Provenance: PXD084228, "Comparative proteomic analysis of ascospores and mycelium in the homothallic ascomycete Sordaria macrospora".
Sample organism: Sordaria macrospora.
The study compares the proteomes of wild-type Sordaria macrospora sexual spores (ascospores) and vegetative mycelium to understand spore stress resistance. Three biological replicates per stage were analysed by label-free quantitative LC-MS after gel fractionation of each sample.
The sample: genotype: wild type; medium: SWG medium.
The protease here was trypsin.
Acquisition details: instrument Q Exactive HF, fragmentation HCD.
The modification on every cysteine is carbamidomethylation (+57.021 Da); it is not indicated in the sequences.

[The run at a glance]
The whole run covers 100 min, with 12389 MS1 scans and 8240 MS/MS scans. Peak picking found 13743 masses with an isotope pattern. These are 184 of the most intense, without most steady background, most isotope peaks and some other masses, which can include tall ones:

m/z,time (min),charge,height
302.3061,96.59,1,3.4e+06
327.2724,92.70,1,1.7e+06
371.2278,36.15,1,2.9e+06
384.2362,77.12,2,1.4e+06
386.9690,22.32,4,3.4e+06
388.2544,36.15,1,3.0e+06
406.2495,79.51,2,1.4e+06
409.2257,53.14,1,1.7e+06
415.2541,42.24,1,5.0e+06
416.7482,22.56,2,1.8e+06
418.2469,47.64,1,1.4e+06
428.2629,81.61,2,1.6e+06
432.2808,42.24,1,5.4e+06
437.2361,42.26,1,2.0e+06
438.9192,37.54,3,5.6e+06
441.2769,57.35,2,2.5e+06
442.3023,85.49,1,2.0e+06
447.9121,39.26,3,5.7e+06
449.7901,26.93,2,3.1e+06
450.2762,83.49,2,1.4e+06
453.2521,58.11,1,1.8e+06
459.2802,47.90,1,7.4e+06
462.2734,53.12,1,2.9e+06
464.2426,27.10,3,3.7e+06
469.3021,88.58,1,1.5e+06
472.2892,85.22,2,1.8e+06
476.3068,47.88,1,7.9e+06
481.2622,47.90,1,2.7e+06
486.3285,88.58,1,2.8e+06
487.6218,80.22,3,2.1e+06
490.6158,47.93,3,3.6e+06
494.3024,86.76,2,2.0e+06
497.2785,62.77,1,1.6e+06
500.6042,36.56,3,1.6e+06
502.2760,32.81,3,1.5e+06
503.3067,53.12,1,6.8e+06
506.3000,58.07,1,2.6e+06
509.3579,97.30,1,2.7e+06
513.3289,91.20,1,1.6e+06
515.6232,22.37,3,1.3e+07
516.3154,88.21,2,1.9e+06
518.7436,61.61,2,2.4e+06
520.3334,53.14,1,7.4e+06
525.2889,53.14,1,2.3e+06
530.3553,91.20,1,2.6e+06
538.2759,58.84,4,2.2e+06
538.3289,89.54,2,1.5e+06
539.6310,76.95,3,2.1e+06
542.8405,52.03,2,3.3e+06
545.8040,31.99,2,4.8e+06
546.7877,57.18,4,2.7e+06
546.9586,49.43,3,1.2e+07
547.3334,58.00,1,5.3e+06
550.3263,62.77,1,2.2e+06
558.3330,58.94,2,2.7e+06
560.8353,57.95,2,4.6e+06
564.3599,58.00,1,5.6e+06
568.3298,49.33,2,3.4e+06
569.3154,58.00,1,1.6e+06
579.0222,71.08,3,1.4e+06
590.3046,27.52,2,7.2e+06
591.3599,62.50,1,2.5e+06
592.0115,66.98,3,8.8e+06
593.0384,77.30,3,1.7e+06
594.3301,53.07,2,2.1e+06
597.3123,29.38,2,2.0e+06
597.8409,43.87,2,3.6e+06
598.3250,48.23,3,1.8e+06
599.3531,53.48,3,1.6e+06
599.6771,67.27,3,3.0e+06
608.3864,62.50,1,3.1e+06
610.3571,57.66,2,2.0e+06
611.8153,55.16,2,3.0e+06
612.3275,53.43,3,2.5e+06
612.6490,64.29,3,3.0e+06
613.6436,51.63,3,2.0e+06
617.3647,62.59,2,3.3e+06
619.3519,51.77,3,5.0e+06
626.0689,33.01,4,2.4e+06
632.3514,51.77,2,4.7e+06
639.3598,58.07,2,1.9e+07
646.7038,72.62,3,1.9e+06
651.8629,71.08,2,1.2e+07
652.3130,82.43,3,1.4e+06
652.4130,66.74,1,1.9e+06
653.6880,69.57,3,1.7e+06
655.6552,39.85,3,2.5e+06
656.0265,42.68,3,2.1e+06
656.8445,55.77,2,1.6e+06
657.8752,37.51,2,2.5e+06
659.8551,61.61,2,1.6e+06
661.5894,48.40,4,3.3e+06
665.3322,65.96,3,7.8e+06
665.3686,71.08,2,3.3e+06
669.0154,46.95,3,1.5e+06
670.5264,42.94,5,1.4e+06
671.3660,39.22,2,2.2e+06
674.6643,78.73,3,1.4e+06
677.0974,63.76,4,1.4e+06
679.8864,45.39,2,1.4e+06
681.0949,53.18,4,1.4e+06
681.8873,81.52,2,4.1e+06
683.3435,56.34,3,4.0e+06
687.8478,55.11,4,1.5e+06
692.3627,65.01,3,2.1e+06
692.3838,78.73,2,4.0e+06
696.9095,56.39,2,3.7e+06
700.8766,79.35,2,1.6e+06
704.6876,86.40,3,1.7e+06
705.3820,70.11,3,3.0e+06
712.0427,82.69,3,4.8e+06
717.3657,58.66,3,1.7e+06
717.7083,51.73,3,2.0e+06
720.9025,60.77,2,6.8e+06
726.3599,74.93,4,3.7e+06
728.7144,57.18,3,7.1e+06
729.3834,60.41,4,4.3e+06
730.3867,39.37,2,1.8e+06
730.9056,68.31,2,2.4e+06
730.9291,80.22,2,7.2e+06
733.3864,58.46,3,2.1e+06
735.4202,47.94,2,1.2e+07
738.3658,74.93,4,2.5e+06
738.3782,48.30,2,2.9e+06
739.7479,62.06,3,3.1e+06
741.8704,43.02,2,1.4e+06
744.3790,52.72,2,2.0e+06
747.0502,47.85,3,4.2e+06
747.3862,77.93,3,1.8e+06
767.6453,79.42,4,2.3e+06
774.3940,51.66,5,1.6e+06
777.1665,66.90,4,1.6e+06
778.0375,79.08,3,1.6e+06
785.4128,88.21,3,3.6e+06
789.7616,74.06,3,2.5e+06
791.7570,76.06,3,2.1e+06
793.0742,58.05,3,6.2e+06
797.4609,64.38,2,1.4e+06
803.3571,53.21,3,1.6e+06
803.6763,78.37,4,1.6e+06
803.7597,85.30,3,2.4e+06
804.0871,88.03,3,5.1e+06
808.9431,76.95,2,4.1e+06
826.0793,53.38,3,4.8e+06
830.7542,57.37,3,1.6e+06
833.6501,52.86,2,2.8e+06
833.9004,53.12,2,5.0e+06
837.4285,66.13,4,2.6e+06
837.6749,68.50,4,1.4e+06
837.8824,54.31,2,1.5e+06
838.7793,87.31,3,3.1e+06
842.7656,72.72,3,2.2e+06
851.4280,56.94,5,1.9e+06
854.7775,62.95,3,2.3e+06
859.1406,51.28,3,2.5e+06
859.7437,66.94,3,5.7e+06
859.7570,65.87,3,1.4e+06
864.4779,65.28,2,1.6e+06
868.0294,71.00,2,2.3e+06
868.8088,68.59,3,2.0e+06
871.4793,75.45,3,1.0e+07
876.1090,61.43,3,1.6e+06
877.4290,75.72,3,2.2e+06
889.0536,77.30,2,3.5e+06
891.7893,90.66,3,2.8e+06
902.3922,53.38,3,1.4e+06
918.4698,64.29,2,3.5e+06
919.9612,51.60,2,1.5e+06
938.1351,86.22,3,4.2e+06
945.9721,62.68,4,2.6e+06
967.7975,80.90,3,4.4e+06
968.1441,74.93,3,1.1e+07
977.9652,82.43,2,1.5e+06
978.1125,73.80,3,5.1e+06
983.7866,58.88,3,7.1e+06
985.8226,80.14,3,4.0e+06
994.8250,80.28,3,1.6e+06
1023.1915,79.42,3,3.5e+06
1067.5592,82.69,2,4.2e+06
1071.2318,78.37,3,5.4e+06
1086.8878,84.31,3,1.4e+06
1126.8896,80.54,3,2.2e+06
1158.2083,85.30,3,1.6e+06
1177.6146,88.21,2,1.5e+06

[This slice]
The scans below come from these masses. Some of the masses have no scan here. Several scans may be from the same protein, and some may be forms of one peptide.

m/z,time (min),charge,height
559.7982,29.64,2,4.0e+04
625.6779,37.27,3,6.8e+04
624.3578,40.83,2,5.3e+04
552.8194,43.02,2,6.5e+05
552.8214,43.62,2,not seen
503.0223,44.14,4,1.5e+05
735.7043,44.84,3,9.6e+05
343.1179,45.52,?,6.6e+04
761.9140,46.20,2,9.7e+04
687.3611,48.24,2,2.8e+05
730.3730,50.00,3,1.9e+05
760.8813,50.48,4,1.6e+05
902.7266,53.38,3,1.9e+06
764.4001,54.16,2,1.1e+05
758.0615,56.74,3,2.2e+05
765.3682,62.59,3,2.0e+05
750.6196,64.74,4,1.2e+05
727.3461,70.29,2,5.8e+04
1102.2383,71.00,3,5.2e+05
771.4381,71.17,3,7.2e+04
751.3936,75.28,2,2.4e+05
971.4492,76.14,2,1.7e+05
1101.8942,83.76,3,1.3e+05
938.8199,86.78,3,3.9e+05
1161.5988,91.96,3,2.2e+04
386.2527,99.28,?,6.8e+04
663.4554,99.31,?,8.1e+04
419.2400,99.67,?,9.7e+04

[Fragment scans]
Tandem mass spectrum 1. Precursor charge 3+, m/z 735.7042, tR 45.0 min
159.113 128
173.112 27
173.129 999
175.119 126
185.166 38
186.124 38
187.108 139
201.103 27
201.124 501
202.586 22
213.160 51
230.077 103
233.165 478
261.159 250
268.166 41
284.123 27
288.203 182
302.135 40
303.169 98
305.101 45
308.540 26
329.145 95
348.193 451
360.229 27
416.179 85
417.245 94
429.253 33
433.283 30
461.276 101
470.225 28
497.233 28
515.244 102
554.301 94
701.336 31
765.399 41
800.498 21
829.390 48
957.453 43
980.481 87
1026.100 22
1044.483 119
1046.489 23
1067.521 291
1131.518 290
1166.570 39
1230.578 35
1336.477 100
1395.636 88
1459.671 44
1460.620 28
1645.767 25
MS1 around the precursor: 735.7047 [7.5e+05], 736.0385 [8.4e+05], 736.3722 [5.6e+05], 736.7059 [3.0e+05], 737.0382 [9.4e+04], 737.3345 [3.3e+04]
Candidates: {"SIFIVSVDNVSSQQM[+15.9949]HEIR": "99%"}
Protein: 60S acidic ribosomal protein P0 (SMACR_00356, A0A8S8ZQ76)
Fragment ions: VS-CO internal 159.113 | a2 173.129 | y1 175.119 | IV-CO internal 185.166 | VS internal 187.108 | b2 201.124 | IV internal 213.160 | DN internal 230.077 | IF-CO internal 233.165 | IF internal 261.159 | SVD-H2O internal 284.123 | y2 288.203 | SVD internal 302.135 | VDN internal 329.145 | b3 348.193 | FIV internal 360.229 | SVDN internal 416.179 | y3 417.245 | a4 433.283 | b4 461.276 | y7-H2O++ 470.225 | y4 554.301 | y5 701.336 | y6-CH4SO 765.399 | y6 829.390 | y7 957.453 | y8 1044.483 | y9-CH4SO 1067.521 | y9 1131.518 | y10 1230.578 | y12 1459.671 | y14 1645.767

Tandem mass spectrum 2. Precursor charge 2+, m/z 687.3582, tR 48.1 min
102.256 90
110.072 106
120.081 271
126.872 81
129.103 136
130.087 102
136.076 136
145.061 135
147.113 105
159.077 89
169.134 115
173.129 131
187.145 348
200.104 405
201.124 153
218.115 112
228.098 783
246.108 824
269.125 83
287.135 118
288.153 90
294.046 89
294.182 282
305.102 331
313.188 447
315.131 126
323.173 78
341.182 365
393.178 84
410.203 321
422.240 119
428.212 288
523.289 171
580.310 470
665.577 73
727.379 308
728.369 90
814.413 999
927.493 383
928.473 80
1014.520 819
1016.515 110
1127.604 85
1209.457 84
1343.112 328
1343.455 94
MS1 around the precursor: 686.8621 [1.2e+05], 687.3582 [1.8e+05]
Candidates: {"SGTISISFGTQFK as its M+1 isotope": "90%"}
Fragment ions: immonium F 120.081 | y1-H2O 129.103 | y1-NH3 130.087 | b2 145.061 | y1 147.113 | GT internal 159.077 | IS-CO internal 173.129 | IS internal 201.124 | a3 218.115 | b3-H2O 228.098 | b3 246.108 | GTQ-H2O internal 269.125 | GTQ internal 287.135 | SIS internal 288.153 | y2 294.182 | b4-H2O 341.182 | SFGT internal 393.178 | y3 422.240 | b5-H2O 428.212 | y4 523.289 | y5 580.310 | y6 727.379 | y7 814.413 | y8 927.493 | y9 1014.520 | y10 1127.604

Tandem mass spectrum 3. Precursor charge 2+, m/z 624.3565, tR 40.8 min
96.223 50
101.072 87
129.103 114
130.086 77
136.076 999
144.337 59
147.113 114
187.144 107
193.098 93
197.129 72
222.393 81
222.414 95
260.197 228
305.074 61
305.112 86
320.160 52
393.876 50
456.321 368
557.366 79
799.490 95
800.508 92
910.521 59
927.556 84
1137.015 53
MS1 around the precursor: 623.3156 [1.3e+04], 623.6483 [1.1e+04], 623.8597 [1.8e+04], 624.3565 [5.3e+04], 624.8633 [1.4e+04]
Candidates: {"VGYQELTPVLK as its M+1 isotope": "99%"}
Protein: L-tryptophan decarboxylase PsiD-like domain-containing protein (SMACR_08720, A0A8S8ZF21)
Fragment ions: immonium Q 101.072 | a2 129.103 | y1-NH3 130.086 | immonium Y 136.076 | y1 147.113 | PV internal 197.129 | y2 260.197 | b3 320.160 | y4 456.321 | y5 557.366 | y7 799.490 | y8-NH3 910.521 | y8 927.556

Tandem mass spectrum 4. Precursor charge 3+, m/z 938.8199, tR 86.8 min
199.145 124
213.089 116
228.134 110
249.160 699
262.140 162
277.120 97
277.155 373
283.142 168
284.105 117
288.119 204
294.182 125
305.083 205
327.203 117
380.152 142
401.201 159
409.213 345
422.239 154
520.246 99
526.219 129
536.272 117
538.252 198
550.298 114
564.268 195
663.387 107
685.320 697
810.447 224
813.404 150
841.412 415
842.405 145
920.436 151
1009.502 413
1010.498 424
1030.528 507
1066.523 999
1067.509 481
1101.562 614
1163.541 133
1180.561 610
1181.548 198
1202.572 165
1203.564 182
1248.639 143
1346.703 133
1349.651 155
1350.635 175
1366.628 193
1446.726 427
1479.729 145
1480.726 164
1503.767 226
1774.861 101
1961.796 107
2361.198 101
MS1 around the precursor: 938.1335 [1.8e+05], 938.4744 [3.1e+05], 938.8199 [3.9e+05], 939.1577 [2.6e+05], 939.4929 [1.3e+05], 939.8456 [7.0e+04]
Candidates: no reliable match
Seems to contain ions of: LYTDAINEAQTILWNGPAGVFEFDK, 3+, precursor 938.13. Ions: y2 262.140 | b2 277.155 | y4 538.252 | b5 564.268 | y5 685.320 | y7 841.412 | b8 920.436 | y9 1009.502 | y10 1066.523 | y11 1180.561 | y13 1479.729

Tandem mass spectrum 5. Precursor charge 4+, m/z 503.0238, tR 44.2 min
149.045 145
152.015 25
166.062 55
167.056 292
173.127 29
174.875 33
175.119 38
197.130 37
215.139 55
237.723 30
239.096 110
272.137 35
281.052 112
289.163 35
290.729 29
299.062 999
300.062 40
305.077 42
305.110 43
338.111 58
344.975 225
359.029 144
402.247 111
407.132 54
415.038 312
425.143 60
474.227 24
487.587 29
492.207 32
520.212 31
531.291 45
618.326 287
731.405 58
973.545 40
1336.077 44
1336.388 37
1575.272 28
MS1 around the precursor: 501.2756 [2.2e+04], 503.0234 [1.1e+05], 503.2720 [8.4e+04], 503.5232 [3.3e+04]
Candidates: {"[+27.9949]-HGDSLKEIKIEISELNR": "90%"}
Protein: Keratin, type II cytoskeletal 2 epidermal (KRT2, P35908, Homo sapiens) (or a close relative), a common contaminant
Fragment ions: b1 166.062 | y1 175.119 | y2-NH3 272.137 | y2 289.163 | b3 338.111 | y3 402.247 | b4-H2O 407.132 | b4 425.143 | b5-H2O 520.212 | y4 531.291 | y5 618.326 | y6 731.405 | y8 973.545

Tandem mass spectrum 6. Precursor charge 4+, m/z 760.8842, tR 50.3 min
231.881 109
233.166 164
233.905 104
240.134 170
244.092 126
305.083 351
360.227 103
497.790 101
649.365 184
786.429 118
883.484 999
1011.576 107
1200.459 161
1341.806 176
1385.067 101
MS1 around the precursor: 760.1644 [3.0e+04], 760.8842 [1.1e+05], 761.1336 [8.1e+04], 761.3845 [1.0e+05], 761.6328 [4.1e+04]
Candidates: {"GVGDQEEGGQQDLVFIVEEKPHPLYTR": "60%"}
Protein: J domain-containing protein (SMACR_02583, A0A8S8ZZF1), if the peptide is right
Fragment ions: DQ internal 244.092 | LVF internal 360.227 | y5 649.365 | y6 786.429 | y7 883.484 | y8 1011.576 | b12 1200.459

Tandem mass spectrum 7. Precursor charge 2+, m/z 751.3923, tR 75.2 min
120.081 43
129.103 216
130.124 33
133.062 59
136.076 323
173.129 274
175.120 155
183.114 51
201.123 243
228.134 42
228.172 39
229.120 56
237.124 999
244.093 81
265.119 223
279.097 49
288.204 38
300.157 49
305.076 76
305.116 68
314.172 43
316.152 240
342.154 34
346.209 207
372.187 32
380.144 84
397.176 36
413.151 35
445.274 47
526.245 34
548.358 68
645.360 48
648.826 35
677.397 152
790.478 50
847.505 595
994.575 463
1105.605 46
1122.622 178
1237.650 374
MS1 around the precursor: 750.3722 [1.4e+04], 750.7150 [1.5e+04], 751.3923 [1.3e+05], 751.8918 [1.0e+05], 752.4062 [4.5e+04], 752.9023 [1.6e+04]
Candidates: {"TYDQFGLEFILR": "99%"}
Protein: J domain-containing protein (SMACR_02583, A0A8S8ZZF1)
Fragment ions: immonium F 120.081 | immonium Y 136.076 | y1 175.120 | a2 237.124 | DQ internal 244.093 | b2 265.119 | YD internal 279.097 | y2 288.204 | GLE internal 300.157 | b3 380.144 | y4 548.358 | y5 677.397 | y6 790.478 | y7 847.505 | y8 994.575 | y9-NH3 1105.605 | y9 1122.622 | y10 1237.650

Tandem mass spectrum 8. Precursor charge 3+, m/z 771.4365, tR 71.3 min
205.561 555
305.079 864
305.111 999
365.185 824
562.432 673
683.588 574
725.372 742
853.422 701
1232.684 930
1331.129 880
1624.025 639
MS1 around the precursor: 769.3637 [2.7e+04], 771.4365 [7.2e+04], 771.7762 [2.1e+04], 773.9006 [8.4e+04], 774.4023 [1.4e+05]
Candidates: {"VVGLHIIGLGSGEILQGFGVAM[+15.9949]K as its M+1 isotope": "60%"}
Protein: Glutathione reductase (SMACR_04094, A0A8S8ZM05), if the peptide is right
Fragment ions: y3 365.185 | y7 725.372 | y8 853.422 | b13 1232.684

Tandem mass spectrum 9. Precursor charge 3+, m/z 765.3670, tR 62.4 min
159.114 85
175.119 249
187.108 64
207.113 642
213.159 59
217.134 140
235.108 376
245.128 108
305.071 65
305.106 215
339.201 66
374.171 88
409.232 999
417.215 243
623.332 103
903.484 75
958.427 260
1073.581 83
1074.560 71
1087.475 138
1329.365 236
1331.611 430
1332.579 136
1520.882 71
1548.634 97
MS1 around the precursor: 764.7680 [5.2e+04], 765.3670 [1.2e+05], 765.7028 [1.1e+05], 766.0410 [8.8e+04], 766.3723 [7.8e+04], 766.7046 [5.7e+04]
Candidates: {"AYISVVLGCPFEGYDVDPHR": "90%"}
Protein: hydroxymethylglutaryl-CoA lyase (SMACR_04155, A0A8S8ZMD5)
Fragment ions: SV-CO internal 159.114 | y1 175.119 | SV internal 187.108 | a2 207.113 | VL internal 213.159 | PF-CO internal 217.134 | b2 235.108 | PF internal 245.128 | PFE internal 374.171 | y3 409.232 | b4-H2O 417.215 | y5 623.332 | y8 958.427 | y9 1087.475 | y11 1331.611 | y13 1548.634

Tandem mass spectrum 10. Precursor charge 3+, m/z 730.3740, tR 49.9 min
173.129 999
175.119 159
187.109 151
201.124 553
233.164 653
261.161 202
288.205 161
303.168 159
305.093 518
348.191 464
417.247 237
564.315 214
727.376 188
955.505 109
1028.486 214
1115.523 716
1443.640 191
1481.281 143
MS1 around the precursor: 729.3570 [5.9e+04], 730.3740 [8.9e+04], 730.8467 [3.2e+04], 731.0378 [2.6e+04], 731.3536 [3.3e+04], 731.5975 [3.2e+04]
Relative to scan 1, this peptide measures about 15.99 Da lighter. Recurring here: that scan's b2, b3, y1, y2 and y3. Moved by the same mass: that scan's y8 to 1028.486, y9 to 1115.523.
Candidates: {"SIFIVSVDNVSSQQMHEIR": "90%"}
Protein: 60S acidic ribosomal protein P0 (SMACR_00356, A0A8S8ZQ76)
Fragment ions: a2 173.129 | y1 175.119 | VS internal 187.109 | b2 201.124 | IF-CO internal 233.164 | IF internal 261.161 | y2 288.205 | b3 348.191 | y3 417.247 | y8 1028.486 | y9 1115.523 | y12 1443.640

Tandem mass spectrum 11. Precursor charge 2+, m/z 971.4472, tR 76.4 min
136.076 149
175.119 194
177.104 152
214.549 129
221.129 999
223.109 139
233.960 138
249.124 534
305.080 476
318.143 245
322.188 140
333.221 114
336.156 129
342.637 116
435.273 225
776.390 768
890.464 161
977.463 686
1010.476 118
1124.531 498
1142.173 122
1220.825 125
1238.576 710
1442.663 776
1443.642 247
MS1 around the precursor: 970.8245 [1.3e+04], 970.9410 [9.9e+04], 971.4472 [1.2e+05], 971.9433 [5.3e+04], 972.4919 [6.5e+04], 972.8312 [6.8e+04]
Candidates: {"TFSYGFNFSNPEDLFR as its M+1 isotope": "99%"}
Protein: J domain-containing protein (SMACR_02583, A0A8S8ZZF1)
Fragment ions: immonium Y 136.076 | y1 175.119 | a2 221.129 | b2 249.124 | b3-H2O 318.143 | y2 322.188 | b3 336.156 | y3 435.273 | y6 776.390 | y8 977.463 | y9 1124.531 | y10 1238.576 | y12 1442.663

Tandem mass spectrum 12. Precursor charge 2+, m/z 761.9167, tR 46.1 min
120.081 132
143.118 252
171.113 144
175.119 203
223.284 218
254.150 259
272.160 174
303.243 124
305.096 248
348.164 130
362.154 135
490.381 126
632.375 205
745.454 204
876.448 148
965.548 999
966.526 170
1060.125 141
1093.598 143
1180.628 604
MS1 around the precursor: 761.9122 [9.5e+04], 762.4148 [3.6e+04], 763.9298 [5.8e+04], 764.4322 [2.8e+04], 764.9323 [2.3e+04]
Candidates: {"GITASQGYLTALATR": "99%"}
Protein: L-tryptophan decarboxylase PsiD-like domain-containing protein (SMACR_08720, A0A8S8ZF21)
Fragment ions: a2 143.118 | b2 171.113 | y1 175.119 | b3-H2O 254.150 | b3 272.160 | y6 632.375 | y7 745.454 | y9 965.548 | y10 1093.598 | y11 1180.628

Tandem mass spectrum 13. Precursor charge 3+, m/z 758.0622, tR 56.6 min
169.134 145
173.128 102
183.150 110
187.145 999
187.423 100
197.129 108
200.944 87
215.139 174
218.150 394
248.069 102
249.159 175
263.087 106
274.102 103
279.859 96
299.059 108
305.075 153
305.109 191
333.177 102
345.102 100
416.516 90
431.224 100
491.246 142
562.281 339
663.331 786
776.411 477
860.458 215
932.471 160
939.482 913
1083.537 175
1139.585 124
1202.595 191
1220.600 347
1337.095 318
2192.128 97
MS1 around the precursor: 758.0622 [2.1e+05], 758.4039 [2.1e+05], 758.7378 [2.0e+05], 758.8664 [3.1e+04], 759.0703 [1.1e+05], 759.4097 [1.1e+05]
Candidates: {"IPVLGHADGLCSIYLTASADAK": "90%"}
Protein: glutamate-5-semialdehyde dehydrogenase (SMACR_08386, A0A8S8ZL34)
Fragment ions: PV-CO internal 169.134 | a2 183.150 | LT-CO internal 187.145 | PV internal 197.129 | LT internal 215.139 | y2 218.150 | CS internal 248.069 | SAD internal 274.102 | y3 333.177 | y5 491.246 | y6 562.281 | y7 663.331 | y8 776.411 | b9 860.458 | y9 939.482 | y11 1139.585 | b12-H2O 1202.595 | b12 1220.600

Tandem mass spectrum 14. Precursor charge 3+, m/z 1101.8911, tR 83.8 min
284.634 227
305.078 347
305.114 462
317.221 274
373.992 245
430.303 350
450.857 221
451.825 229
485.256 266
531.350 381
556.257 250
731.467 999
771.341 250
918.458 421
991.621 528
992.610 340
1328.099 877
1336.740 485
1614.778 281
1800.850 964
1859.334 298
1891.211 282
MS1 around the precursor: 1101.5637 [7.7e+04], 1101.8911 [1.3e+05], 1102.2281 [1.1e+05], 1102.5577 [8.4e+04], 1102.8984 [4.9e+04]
Candidates: {"AALSSSSSNITVVDAVDADYDTEFLSLTLAVK as its M+1 isotope": "60%"}
Protein: glutamate-5-semialdehyde dehydrogenase (SMACR_08386, A0A8S8ZL34), if the peptide is right
Fragment ions: y3 317.221 | y4 430.303 | y5 531.350 | y7 731.467 | b10 918.458 | y9 991.621 | y12 1336.740

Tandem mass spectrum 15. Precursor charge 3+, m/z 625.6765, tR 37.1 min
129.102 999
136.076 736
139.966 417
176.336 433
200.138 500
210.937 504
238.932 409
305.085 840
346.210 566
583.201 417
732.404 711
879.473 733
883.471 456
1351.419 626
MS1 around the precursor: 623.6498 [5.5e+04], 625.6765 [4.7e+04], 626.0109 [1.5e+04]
Candidates: {"KVTFNAAFIAETVHQAK": "90%"}
Protein: Glutathione reductase (SMACR_04094, A0A8S8ZM05)
Fragment ions: y1-H2O 129.102 | y2-H2O 200.138 | y3 346.210 | b7 732.404 | b8 879.473 | y8 883.471

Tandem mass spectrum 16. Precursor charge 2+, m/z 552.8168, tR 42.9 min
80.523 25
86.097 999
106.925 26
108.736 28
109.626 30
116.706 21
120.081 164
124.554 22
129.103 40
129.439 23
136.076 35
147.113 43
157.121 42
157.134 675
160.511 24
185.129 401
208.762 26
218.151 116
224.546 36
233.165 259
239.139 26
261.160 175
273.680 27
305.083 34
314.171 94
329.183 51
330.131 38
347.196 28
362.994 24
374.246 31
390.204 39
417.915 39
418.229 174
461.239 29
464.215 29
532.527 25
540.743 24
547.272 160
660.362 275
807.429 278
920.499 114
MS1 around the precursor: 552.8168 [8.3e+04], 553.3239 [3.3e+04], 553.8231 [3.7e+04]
Candidates: {"AIIFIEAEAK": "99%"}
Protein: L-tryptophan decarboxylase PsiD-like domain-containing protein (SMACR_08720, A0A8S8ZF21)
Fragment ions: immonium L/I 86.097 | immonium F 120.081 | y1-H2O 129.103 | y1 147.113 | a2 157.134 | b2 185.129 | y2 218.151 | IF-CO internal 233.165 | IF internal 261.160 | IEA internal 314.171 | y3-H2O 329.183 | EAE internal 330.131 | y3 347.196 | IIF internal 374.246 | FIE internal 390.204 | y4 418.229 | FIEA internal 461.239 | y5 547.272 | y6 660.362 | y7 807.429 | y8 920.499

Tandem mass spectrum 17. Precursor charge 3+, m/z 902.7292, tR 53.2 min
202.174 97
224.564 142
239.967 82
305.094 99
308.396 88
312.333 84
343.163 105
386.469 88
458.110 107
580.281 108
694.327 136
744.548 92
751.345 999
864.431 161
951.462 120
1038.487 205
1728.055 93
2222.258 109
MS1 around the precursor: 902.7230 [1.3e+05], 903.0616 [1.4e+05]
Candidates: {"NHPSVSELSLSDSATLSDDSDDAESK": "60%", "GGGGSFGYSYGGGSGGGFSASSLGGGFGGGSR as its M+1 isotope": "15%"}
Protein: Uncharacterized protein (SMACR_08158, A0A8S8ZFE7), if the peptide is right
Fragment ions under the best match: b7 751.345 | b8 864.431 | b9 951.462

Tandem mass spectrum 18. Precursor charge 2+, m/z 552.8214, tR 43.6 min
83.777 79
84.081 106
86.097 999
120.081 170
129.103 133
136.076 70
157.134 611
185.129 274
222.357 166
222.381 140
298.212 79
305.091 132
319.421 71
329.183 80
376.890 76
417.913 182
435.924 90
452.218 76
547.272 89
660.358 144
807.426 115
Same precursor as scan 16. The peaks in common include that scan's b2, y5, y6 and y7.
Candidates: {"AIIFIEAEAK": "90%"}
Protein: L-tryptophan decarboxylase PsiD-like domain-containing protein (SMACR_08720, A0A8S8ZF21)
Fragment ions: immonium K-NH3 84.081 | immonium L/I 86.097 | immonium F 120.081 | y1-H2O 129.103 | a2 157.134 | b2 185.129 | b3 298.212 | y3-H2O 329.183 | y5 547.272 | y6 660.358 | y7 807.426

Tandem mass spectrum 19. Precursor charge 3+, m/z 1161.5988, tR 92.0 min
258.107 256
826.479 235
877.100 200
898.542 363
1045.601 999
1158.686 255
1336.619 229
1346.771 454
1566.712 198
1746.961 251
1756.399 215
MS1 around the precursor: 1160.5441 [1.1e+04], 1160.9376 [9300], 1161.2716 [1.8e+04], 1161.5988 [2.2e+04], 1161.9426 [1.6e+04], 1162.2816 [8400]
Candidates: {"TSYPAACN[+0.9840]SVETLLVQESALSTIFPAVASALAAK as its M+1 isotope": "40%", "TSYPAACNSVETLLVQESALSTIFPAVASALAAK as its M+2 isotope": "15%", "TSYPAACNSVETLLVQ[+0.9840]ESALSTIFPAVASALAAK as its M+1 isotope": "5%"}
Protein: glutamate-5-semialdehyde dehydrogenase (SMACR_08386, A0A8S8ZL34), if the peptide is right
Fragment ions under the best match: QE internal 258.107 | y10 898.542 | y11 1045.601 | y12 1158.686 | y14 1346.771 | y18 1746.961

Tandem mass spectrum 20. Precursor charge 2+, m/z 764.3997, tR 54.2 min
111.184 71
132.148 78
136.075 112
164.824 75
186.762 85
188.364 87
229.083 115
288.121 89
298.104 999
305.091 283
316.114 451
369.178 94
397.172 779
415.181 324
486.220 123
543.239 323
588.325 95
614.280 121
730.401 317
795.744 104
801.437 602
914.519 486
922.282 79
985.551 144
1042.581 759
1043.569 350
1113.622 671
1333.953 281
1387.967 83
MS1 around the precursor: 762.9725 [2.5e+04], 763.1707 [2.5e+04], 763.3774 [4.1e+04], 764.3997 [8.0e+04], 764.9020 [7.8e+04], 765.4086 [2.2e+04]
Candidates: {"QLENEIQNIRDR": "90%"}
Protein: Structural maintenance of chromosomes protein (SMACR_01999, A0A8S8ZS30)
Fragment ions: b5 614.280 | y6 801.437 | y7 914.519 | y8 1043.569

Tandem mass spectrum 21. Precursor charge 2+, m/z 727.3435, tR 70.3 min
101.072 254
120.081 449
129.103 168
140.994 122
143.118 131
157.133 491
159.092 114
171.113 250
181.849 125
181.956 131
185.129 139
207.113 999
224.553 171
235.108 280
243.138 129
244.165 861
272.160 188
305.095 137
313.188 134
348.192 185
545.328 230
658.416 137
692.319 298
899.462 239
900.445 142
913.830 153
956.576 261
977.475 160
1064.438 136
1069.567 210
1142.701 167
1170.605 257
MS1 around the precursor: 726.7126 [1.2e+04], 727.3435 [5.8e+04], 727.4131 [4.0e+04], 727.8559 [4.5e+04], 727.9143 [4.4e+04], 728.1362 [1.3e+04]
Candidates: unidentified

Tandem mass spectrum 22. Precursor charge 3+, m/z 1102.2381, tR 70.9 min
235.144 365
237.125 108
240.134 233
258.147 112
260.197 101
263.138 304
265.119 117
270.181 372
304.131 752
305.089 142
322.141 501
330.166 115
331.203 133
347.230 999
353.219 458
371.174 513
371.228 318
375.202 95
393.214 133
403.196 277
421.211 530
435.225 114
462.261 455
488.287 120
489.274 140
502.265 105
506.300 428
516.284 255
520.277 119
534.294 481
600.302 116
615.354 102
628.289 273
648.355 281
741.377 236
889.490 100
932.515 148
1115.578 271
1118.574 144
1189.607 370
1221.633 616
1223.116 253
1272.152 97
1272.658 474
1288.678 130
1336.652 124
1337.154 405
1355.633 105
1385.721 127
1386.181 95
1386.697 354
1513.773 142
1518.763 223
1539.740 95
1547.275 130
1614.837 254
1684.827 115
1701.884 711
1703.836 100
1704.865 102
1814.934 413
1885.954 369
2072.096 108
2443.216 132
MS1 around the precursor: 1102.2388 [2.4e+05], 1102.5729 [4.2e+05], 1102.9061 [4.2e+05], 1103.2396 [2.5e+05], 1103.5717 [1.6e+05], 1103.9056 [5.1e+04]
Candidates: unidentified

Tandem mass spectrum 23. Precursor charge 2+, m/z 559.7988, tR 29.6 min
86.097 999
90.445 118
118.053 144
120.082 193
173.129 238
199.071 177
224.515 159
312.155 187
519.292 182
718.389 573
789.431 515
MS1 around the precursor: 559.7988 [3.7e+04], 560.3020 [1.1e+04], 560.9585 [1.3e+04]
Candidates: {"ESLAAQLCVK": "90%"}
Protein: Mannose-6-phosphate isomerase (SMACR_09165, A0A8S8ZWY9)
Fragment ions: immonium L/I 86.097 | b2-H2O 199.071 | b3-H2O 312.155 | y4 519.292 | y6 718.389 | y7 789.431

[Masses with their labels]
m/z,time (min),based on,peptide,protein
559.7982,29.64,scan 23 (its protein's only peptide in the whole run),ESLAAQLCVK,Mannose-6-phosphate isomerase (A0A8S8ZWY9) (rests on one peptide)
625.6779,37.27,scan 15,KVTFNAAFIAETVHQAK,Glutathione reductase (A0A8S8ZM05)
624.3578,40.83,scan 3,VGYQELTPVLK as its M+1 isotope,L-tryptophan decarboxylase PsiD-like domain-containing protein (A0A8S8ZF21)
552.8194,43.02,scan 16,AIIFIEAEAK,L-tryptophan decarboxylase PsiD-like domain-containing protein (A0A8S8ZF21)
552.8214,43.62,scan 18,AIIFIEAEAK,L-tryptophan decarboxylase PsiD-like domain-containing protein (A0A8S8ZF21)
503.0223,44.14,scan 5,[+27.9949]-HGDSLKEIKIEISELNR,"KRT2 of Homo sapiens (or a close relative), a contaminant"
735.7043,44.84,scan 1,SIFIVSVDNVSSQQM[+15.9949]HEIR,60S acidic ribosomal protein P0 (A0A8S8ZQ76)
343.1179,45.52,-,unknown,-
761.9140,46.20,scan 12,GITASQGYLTALATR,L-tryptophan decarboxylase PsiD-like domain-containing protein (A0A8S8ZF21)
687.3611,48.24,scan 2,SGTISISFGTQFK as its M+1 isotope,-
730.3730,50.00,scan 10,SIFIVSVDNVSSQQMHEIR,60S acidic ribosomal protein P0 (A0A8S8ZQ76)
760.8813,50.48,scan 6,GVGDQEEGGQQDLVFIVEEKPHPLYTR (uncertain),"J domain-containing protein (A0A8S8ZZF1), if the peptide is right"
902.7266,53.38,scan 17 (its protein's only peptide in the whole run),NHPSVSELSLSDSATLSDDSDDAESK (uncertain),"Uncharacterized protein (A0A8S8ZFE7), if the peptide is right (rests on one peptide)"
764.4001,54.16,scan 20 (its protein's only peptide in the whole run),QLENEIQNIRDR,Structural maintenance of chromosomes protein (A0A8S8ZS30) (rests on one peptide)
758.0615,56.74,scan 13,IPVLGHADGLCSIYLTASADAK,glutamate-5-semialdehyde dehydrogenase (A0A8S8ZL34)
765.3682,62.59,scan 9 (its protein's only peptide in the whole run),AYISVVLGCPFEGYDVDPHR,hydroxymethylglutaryl-CoA lyase (A0A8S8ZMD5) (rests on one peptide)
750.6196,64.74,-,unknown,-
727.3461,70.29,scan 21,unknown,-
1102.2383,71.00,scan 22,unknown,-
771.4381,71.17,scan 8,VVGLHIIGLGSGEILQGFGVAM[+15.9949]K as its M+1 isotope (uncertain),"Glutathione reductase (A0A8S8ZM05), if the peptide is right"
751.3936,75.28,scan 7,TYDQFGLEFILR,J domain-containing protein (A0A8S8ZZF1)
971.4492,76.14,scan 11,TFSYGFNFSNPEDLFR as its M+1 isotope,J domain-containing protein (A0A8S8ZZF1)
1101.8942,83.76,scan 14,AALSSSSSNITVVDAVDADYDTEFLSLTLAVK as its M+1 isotope (uncertain),"glutamate-5-semialdehyde dehydrogenase (A0A8S8ZL34), if the peptide is right"
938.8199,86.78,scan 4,unknown,-
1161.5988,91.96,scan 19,TSYPAACN[+0.9840]SVETLLVQESALSTIFPAVASALAAK as its M+1 isotope (only a guess),"glutamate-5-semialdehyde dehydrogenase (A0A8S8ZL34), if the peptide is right"
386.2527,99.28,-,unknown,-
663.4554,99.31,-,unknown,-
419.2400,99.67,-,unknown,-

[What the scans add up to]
- Scans 3, 12, 16 and 18: 3 peptides of L-tryptophan decarboxylase PsiD-like domain-containing protein (SMACR_08720, A0A8S8ZF21). These scans cover residues 66-76 and 378-402 of its 481 residues.
- Scans 7 and 11: 2 peptides of J domain-containing protein (SMACR_02583, A0A8S8ZZF1). These scans cover residues 66-77 and 121-136 of its 340 residues. Scan 6 may belong here too.